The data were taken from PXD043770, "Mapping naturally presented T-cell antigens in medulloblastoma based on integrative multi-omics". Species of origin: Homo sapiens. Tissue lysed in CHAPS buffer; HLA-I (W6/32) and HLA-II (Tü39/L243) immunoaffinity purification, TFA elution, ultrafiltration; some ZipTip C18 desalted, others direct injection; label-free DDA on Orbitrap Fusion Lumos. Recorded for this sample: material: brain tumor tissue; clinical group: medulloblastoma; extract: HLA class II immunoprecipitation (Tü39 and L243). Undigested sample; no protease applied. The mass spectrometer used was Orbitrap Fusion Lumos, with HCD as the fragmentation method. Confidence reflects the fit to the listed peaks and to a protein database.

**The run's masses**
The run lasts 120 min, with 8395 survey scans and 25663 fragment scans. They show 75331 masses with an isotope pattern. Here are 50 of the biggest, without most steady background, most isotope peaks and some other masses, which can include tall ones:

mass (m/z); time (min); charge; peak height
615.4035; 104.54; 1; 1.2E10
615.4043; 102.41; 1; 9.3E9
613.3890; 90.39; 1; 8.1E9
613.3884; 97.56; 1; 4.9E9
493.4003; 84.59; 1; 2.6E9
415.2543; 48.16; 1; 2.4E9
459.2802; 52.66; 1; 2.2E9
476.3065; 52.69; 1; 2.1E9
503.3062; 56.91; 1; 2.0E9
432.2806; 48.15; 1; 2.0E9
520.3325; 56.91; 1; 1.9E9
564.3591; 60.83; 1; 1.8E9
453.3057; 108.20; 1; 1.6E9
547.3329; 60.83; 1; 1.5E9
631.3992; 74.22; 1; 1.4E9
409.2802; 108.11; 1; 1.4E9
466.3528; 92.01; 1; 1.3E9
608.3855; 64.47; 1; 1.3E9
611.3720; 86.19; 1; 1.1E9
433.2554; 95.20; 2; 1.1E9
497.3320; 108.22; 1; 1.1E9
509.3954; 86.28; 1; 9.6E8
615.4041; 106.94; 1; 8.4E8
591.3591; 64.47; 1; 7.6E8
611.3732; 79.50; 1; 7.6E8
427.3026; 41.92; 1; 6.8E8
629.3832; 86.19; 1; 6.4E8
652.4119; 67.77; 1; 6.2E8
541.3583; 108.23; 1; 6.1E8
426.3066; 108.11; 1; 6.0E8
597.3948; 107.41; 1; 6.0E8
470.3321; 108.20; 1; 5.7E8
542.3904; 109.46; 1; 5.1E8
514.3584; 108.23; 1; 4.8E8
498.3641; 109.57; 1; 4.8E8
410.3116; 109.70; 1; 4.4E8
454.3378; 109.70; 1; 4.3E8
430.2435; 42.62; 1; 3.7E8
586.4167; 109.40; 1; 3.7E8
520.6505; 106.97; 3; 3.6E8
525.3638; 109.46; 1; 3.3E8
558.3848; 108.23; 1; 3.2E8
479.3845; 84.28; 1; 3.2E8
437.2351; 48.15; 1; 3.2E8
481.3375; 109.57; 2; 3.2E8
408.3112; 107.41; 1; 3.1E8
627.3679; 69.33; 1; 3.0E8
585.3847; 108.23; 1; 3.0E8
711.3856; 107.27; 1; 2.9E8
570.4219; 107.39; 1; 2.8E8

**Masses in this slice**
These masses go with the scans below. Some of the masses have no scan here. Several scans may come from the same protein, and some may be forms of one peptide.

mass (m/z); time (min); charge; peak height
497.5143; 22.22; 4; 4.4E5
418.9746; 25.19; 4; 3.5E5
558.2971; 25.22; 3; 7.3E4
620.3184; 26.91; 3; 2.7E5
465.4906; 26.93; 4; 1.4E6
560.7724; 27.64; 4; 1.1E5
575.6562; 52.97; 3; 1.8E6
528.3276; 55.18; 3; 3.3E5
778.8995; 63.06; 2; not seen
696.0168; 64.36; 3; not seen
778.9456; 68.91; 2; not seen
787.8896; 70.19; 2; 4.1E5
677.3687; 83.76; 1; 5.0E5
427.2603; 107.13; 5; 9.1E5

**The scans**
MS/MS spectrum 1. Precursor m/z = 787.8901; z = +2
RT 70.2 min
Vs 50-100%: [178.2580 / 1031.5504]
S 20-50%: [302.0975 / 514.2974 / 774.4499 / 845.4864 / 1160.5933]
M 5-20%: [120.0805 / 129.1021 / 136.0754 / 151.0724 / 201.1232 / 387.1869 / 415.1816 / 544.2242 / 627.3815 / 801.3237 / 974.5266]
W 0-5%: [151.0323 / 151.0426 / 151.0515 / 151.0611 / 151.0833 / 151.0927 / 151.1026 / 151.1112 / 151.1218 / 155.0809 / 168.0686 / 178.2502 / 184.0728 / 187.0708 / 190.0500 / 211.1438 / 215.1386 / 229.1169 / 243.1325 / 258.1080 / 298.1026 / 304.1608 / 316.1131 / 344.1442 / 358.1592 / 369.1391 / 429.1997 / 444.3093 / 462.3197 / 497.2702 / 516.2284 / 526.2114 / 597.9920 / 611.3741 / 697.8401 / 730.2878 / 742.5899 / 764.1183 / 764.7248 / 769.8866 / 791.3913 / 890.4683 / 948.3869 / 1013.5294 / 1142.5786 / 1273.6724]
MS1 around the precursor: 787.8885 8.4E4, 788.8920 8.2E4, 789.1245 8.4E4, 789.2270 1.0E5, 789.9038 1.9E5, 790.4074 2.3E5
Possible identities:
1. ADDLEGEAFLPLRE (confidence 99%)
From: Protein unc-13 homolog D (UNC13D, Q70J99)
Peak labels: {"Imm-F": 120.0805, "b2": 187.0708, "int. DL-28": 201.1232, "int. LP": 211.1438, "int. LE-28": 215.1386, "int. DL": 229.1169, "int. LE": 243.1325, "int. GEA": 258.1080, "int. EGE-18": 298.1026, "b3": 302.0975, "y2": 304.1608, "int. EGE": 316.1131, "int. DDL": 344.1442, "int. DLE": 358.1592, "a4": 387.1869, "b4": 415.1816, "int. LEGE": 429.1997, "y4-17": 497.2702, "y4": 514.2974, "a5": 516.2284, "b5-18": 526.2114, "b5": 544.2242, "y5": 627.3815, "b7": 730.2878, "y6": 774.4499, "b8": 801.3237, "y7": 845.4864, "b9": 948.3869, "y8": 974.5266, "y9": 1031.5504, "y10-18": 1142.5786, "y10": 1160.5933, "y11": 1273.6724}

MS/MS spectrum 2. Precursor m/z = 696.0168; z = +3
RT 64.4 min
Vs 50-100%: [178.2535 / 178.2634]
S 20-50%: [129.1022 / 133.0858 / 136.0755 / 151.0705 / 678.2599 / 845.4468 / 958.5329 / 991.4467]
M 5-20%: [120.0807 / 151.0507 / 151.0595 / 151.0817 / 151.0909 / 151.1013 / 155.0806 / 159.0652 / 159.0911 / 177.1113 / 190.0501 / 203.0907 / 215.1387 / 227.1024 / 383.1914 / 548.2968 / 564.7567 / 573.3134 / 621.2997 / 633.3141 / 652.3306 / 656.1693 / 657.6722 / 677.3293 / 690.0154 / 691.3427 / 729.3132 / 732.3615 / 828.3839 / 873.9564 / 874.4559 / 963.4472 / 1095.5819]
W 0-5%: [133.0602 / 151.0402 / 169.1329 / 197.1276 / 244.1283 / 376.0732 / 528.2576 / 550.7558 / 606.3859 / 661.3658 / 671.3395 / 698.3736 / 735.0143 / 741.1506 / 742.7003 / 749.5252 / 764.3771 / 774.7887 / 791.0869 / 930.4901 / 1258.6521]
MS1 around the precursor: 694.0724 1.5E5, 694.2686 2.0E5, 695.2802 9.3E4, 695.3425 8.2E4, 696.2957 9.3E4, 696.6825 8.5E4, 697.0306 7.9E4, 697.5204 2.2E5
Possible identities:
1. DREEQAVYHLLVRATDGGG (confidence 90%)
From: Protocadherin Fat 1 (FAT1, Q14517)
Peak labels: {"y2": 133.0602, "Imm-Y": 136.0755, "y11^2": 548.2968, "b9^2": 564.7567, "b10^2": 621.2997, "y18^3": 657.6722, "parent-18^3": 690.0154, "b6": 729.3132, "y8": 732.3615, "b7": 828.3839, "y9": 845.4468, "y10": 958.5329, "a8": 963.4472, "b8": 991.4467, "y11": 1095.5819, "y12": 1258.6521}

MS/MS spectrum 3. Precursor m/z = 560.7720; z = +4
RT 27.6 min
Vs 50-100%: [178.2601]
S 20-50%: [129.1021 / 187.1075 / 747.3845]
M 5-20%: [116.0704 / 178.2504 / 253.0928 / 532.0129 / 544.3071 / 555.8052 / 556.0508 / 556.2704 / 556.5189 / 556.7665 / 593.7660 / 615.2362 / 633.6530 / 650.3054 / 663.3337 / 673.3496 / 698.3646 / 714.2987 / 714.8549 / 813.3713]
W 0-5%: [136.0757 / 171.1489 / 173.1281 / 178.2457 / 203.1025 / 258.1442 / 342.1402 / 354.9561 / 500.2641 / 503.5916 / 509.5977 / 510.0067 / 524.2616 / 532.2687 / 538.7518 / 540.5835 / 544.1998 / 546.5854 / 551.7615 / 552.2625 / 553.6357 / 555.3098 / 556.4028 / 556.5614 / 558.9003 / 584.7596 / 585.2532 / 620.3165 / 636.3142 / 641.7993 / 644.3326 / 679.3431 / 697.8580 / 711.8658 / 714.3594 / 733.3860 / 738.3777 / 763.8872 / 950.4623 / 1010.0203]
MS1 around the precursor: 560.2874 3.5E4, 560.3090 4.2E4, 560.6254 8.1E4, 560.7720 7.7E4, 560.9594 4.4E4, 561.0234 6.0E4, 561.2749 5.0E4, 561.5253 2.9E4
Possible identities:
1. DHEKRDNYQIKVVASDHGE (confidence 99%)
From: Protocadherin Fat 1 (FAT1, Q14517)
Peak labels: {"Imm-Y": 136.0757, "b2": 253.0928, "int. VAS": 258.1442, "y3": 342.1402, "b12^3": 509.5977, "y18^4": 532.0129, "y18^4 M+1": 532.2687, "y5": 544.1998, "parent-18^4": 556.2704, "parent-17^4": 556.5189, "parent-17^4 M+1": 556.7665, "b9-18^2": 584.7596, "b9-17^2": 585.2532, "b9^2": 593.7660, "y6": 615.2362, "y16^3": 620.3165, "b16^3": 633.6530, "b10-17^2": 641.7993, "b10^2": 650.3054, "y17^3": 663.3337, "y12^2": 673.3496, "b17^3": 679.3431, "y7": 714.2987, "b11^2": 714.3594, "b12^2": 763.8872, "y8": 813.3713}

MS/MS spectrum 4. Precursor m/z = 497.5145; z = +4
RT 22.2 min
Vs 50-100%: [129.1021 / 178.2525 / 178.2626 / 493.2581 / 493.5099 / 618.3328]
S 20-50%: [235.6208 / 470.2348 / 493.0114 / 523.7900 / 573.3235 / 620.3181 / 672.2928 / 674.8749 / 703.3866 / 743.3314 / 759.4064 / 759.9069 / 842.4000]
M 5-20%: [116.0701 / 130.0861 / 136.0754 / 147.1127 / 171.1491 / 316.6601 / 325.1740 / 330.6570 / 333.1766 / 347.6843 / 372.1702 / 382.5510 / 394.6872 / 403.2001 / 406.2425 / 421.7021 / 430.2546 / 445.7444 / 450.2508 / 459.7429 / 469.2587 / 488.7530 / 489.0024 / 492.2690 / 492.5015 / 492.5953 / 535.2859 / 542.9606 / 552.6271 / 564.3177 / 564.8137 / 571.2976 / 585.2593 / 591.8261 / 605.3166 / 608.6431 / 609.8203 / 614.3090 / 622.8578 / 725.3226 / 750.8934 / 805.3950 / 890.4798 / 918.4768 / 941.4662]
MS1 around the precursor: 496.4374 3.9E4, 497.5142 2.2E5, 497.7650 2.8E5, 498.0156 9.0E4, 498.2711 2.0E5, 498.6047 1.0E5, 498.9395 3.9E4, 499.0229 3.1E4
Possible identities:
1. KRDNYQIKVVASDHGEK (confidence 99%)
From: Protocadherin Fat 1 (FAT1, Q14517)
Peak labels: {"y1-18": 129.1021, "y1-17": 130.0861, "Imm-Y": 136.0754, "y1": 147.1127, "y4^2": 235.6208, "b5-17^2": 330.6570, "y3": 333.1766, "y7^2": 372.1702, "b9^3": 382.5510, "b6-17^2": 394.6872, "b6^2": 403.2001, "y8^2": 421.7021, "b7^2": 459.7429, "y4": 470.2348, "parent-18^4": 493.0114, "parent-17^4": 493.2581, "parent-17^4 M+1": 493.5099, "b8^2": 523.7900, "y10^2": 535.2859, "b9-18^2": 564.3177, "b9-17^2": 564.8137, "b15^3": 571.2976, "b9^2": 573.3235, "y5": 585.2593, "y11^2": 591.8261, "b16^3": 614.3090, "y16^3": 620.3181, "b10^2": 622.8578, "y6": 672.2928, "y7-18": 725.3226, "y7": 743.3314, "b13-17^2": 750.8934, "b13^2": 759.4064, "b13^2 M+1": 759.9069, "b6": 805.3950, "y8": 842.4000, "a7": 890.4798, "b7": 918.4768, "y9": 941.4662}

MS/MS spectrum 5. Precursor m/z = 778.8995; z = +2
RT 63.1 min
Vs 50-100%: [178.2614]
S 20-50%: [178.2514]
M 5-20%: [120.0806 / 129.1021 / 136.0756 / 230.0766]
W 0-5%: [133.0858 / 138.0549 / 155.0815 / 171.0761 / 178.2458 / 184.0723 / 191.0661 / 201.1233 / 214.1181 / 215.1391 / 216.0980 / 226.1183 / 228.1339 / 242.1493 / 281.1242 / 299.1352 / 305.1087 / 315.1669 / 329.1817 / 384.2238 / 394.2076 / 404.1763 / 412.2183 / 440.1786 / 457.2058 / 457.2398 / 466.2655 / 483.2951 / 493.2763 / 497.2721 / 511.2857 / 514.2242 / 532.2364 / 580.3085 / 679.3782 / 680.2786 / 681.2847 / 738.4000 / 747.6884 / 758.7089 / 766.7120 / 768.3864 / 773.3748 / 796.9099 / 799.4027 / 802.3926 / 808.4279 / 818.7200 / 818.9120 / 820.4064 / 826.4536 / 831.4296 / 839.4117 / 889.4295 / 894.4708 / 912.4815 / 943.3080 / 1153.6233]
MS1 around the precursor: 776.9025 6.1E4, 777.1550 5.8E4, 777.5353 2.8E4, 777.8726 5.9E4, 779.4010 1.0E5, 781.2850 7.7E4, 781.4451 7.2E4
Possible identities:
1. SGPGIVSVQSIQVNDG (confidence 99%)
From: Protocadherin Fat 1 (FAT1, Q14517)
Peak labels: {"y2": 191.0661, "a3": 214.1181, "b4-18": 281.1242, "b4": 299.1352, "y3": 305.1087, "a5": 384.2238, "b5-18": 394.2076, "y4": 404.1763, "b5": 412.2183, "a6": 483.2951, "b6-18": 493.2763, "b6": 511.2857, "y5-18": 514.2242, "y5": 532.2364, "b7-18": 580.3085, "b8-18": 679.3782, "b9-17": 808.4279, "b10-18": 894.4708, "b10": 912.4815, "b12": 1153.6233}

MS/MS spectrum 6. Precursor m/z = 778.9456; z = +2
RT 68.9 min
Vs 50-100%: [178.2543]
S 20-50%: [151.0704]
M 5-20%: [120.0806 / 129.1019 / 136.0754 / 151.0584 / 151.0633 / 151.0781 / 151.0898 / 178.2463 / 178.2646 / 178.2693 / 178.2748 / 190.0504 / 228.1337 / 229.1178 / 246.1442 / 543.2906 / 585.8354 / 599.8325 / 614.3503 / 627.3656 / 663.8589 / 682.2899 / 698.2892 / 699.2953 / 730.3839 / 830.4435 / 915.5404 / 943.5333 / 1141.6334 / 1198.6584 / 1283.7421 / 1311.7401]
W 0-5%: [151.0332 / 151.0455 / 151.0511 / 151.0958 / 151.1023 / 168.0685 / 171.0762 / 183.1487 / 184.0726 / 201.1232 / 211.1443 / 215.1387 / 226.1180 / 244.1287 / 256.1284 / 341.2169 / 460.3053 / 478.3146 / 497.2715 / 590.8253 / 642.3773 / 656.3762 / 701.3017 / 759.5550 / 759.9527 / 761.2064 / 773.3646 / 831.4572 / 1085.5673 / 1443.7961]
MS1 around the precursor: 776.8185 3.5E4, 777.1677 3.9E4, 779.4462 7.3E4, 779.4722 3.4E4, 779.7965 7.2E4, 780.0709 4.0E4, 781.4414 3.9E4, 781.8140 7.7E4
Possible identities:
1. IPQFRSTLPTGIQV (confidence 98%)
From: Protocadherin Fat 1 (FAT1, Q14517)
Peak labels: {"Imm-F": 120.0806, "a2": 183.1487, "b2": 211.1443, "y2-18": 228.1337, "y2-17": 229.1178, "y2": 246.1442, "int. PTG": 256.1284, "y3-18": 341.2169, "int. PTGIQ": 497.2715, "b11-18^2": 590.8253, "b11^2": 599.8325, "y6": 614.3503, "b5": 642.3773, "b12^2": 656.3762, "b7": 830.4435, "a8": 915.5404, "b8": 943.5333, "b10": 1141.6334, "b11": 1198.6584, "a12": 1283.7421, "b12": 1311.7401, "y13": 1443.7961}

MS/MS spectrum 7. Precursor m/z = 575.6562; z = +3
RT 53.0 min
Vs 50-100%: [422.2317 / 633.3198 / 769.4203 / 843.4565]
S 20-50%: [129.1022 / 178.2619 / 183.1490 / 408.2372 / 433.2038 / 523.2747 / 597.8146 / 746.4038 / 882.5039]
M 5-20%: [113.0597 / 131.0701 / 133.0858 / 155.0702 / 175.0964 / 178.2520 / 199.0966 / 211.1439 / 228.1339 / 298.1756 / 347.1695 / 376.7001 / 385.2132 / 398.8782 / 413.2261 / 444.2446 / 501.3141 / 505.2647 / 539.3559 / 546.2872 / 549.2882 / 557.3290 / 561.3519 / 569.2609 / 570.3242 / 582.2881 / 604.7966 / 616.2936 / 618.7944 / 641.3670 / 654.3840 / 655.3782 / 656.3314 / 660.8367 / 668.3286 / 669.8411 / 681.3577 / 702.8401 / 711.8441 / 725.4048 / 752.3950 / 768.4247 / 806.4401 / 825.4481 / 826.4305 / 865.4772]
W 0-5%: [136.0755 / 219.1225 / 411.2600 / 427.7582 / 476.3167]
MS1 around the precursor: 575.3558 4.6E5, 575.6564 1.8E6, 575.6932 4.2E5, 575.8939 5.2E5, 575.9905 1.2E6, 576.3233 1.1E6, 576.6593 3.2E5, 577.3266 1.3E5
Possible identities:
1. INDKVAQLPLSLKDNG (confidence 99%)
From: Neuronal pentraxin receptor (NPTXR, O95502)
Peak labels: {"int. LP-28": 183.1490, "int. LP": 211.1439, "b2": 228.1339, "int. PLS": 298.1756, "b7-17^2": 376.7001, "b7^2": 385.2132, "int. LPLS": 411.2600, "y8-18^2": 413.2261, "y8^2": 422.2317, "y4": 433.2038, "int. SLKD": 444.2446, "int. PLSLK": 539.3559, "y5": 546.2872, "b5": 570.3242, "y6-17": 616.2936, "y6": 633.3198, "b6": 641.3670, "int. PLSLKD": 654.3840, "y7": 746.4038, "b7-17": 752.3950, "b7": 769.4203, "y15^2": 806.4401, "y8-18": 825.4481, "y8-17": 826.4305, "y8": 843.4565, "b8-17": 865.4772, "b8": 882.5039}

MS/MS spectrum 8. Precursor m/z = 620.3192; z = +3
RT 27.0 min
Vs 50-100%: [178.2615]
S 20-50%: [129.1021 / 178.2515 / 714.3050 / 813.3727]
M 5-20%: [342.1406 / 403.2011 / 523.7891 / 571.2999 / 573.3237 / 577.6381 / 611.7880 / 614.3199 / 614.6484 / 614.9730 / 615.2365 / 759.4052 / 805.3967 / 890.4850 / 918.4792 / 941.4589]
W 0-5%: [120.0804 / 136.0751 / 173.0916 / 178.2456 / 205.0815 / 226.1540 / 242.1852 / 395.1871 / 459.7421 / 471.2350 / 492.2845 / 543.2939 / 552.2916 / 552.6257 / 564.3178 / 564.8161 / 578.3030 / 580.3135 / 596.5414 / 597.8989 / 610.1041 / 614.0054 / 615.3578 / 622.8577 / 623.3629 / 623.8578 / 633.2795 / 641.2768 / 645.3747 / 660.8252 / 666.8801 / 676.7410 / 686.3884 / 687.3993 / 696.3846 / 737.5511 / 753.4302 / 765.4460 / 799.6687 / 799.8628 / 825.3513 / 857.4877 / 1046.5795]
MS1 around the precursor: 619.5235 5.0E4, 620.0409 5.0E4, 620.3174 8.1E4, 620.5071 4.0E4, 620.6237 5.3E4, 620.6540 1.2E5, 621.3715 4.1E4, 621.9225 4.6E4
Compared with scan 4, the neutral mass is about 128.09 Da lighter. Shared peaks include scan 4's b6, b6^2, b7, b7^2, b8^2, b9^2, b10^2 and b13^2. Moved by the same mass: that scan's y3 to 205.0815 (y2 here), y4 to 342.1406 (y3 here), y7 to 615.2365 (y6 here), y8 to 714.3050 (y7 here), y9 to 813.3727 (y8 here).
Possible identities:
1. KRDNYQIKVVASDHGE (confidence 90%)
From: Protocadherin Fat 1 (FAT1, Q14517)
Peak labels: {"Imm-Y": 136.0751, "y2": 205.0815, "y3": 342.1406, "b6^2": 403.2011, "b7^2": 459.7421, "y9^2": 471.2350, "b8^2": 523.7891, "b9-18^2": 564.3178, "b9-17^2": 564.8161, "b9^2": 573.3237, "parent-18^3": 614.3199, "y6": 615.2365, "b10^2": 622.8577, "b10^2 M+1": 623.3629, "y7": 714.3050, "b13^2": 759.4052, "b6": 805.3967, "y8": 813.3727, "a7": 890.4850, "b7": 918.4792, "y9": 941.4589, "b8": 1046.5795}

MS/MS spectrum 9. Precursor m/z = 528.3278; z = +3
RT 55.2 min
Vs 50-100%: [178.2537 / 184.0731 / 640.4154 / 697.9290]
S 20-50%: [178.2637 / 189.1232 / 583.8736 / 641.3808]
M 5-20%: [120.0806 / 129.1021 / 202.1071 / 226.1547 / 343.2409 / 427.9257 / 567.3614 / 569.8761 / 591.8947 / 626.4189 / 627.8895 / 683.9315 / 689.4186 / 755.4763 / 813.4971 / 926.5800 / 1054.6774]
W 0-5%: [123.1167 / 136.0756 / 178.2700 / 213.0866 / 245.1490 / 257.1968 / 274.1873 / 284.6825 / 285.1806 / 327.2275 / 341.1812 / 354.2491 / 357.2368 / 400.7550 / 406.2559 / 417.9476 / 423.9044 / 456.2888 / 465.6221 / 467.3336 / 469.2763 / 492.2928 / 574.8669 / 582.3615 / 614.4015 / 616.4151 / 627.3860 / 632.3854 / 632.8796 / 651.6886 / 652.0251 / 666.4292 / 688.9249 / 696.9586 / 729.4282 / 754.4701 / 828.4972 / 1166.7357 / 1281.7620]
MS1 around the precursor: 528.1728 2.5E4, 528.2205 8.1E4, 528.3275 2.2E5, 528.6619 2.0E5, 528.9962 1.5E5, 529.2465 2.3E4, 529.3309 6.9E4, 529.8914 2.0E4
Possible identities:
1. DPKKLFVPRTVIIG (confidence 99%)
From: Glycogen phosphorylase, liver form (PYGL, P06737)
Peak labels: {"Imm-F": 120.0806, "y2": 189.1232, "b2": 213.0866, "int. PK": 226.1547, "int. KK": 257.1968, "b3": 341.1812, "int. PKK": 354.2491, "int. PKKL": 467.3336, "b4": 469.2763, "int. PRTVI": 567.3614, "b5": 582.3615, "int. PKKLF": 614.4015, "b11-18^2": 632.3854, "b11-17^2": 632.8796, "y6-18": 640.4154, "b11^2": 641.3808, "b12-18^2": 688.9249, "b12-17^2": 689.4186, "b12^2": 697.9290, "b6": 729.4282, "b13^2": 754.4701, "y7": 755.4763, "b7": 828.4972, "b11": 1281.7620}

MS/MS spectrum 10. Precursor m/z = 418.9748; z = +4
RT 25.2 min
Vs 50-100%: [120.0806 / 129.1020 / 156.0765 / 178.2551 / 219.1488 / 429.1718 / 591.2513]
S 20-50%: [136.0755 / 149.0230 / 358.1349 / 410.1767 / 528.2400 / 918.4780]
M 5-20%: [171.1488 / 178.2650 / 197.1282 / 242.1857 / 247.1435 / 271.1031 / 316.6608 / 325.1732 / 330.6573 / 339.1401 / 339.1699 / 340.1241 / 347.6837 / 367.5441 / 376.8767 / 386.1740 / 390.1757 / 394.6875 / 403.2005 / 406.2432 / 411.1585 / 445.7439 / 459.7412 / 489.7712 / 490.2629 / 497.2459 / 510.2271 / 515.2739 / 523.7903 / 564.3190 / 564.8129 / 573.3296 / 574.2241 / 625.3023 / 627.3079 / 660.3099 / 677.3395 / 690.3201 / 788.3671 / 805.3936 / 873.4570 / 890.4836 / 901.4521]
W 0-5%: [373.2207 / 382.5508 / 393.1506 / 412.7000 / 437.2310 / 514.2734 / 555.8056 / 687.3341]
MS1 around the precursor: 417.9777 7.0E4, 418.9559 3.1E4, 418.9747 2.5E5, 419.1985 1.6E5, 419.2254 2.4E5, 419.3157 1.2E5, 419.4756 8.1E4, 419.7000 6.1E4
Compared with scan 8, the neutral mass is about 186.07 Da lighter. Shared peaks include that scan's b6, b6^2, b7, b7^2, b8^2 and b9^2. Moved by the same mass: scan 8's y3 to 156.0765 (y1 here), y6 to 429.1718 (y4 here), y7 to 528.2400 (y5 here), y8 to 627.3079 (y6 here).
Possible identities:
1. KRDNYQIKVVASDH (confidence 99%)
From: Protocadherin Fat 1 (FAT1, Q14517)
Peak labels: {"Imm-Y": 136.0755, "y1": 156.0765, "int. IK": 242.1857, "y2": 271.1031, "b5-17^2": 330.6573, "b5^2": 339.1699, "y3-18": 340.1241, "y3": 358.1349, "b9^3": 382.5508, "b6-17^2": 394.6875, "b6^2": 403.2005, "y4-18": 411.1585, "y4": 429.1718, "b7^2": 459.7412, "y9-18^2": 489.7712, "y9-17^2": 490.2629, "b4-17": 497.2459, "y5-18": 510.2271, "b4": 514.2734, "b8-17^2": 515.2739, "b8^2": 523.7903, "y5": 528.2400, "b9-18^2": 564.3190, "b9-17^2": 564.8129, "b9^2": 573.3296, "y6": 627.3079, "b5-17": 660.3099, "b5": 677.3395, "b6-17": 788.3671, "b6": 805.3936, "a7": 890.4836, "b7-17": 901.4521, "b7": 918.4780}

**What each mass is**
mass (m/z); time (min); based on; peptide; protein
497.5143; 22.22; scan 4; KRDNYQIKVVASDHGEK; FAT1
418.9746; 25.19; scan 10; KRDNYQIKVVASDH; FAT1
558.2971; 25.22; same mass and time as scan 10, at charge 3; KRDNYQIKVVASDH; FAT1
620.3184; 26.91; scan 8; KRDNYQIKVVASDHGE; FAT1
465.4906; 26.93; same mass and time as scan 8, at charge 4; KRDNYQIKVVASDHGE; FAT1
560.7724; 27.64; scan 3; DHEKRDNYQIKVVASDHGE; FAT1
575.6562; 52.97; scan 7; INDKVAQLPLSLKDNG; NPTXR
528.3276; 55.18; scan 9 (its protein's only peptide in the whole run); DPKKLFVPRTVIIG; PYGL (rests on one peptide)
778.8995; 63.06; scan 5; SGPGIVSVQSIQVNDG; FAT1
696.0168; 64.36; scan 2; DREEQAVYHLLVRATDGGG; FAT1
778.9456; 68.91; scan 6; IPQFRSTLPTGIQV; FAT1
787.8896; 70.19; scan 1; ADDLEGEAFLPLRE; UNC13D
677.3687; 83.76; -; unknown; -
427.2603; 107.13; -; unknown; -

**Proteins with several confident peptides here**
- Scans 2, 3, 4, 5, 6, 8 and 10: 7 peptides of Protocadherin Fat 1 (FAT1, Q14517). These scans cover residues 713-726, 2876-2895, 3086-3104 and 3894-3909 of its 4588 residues.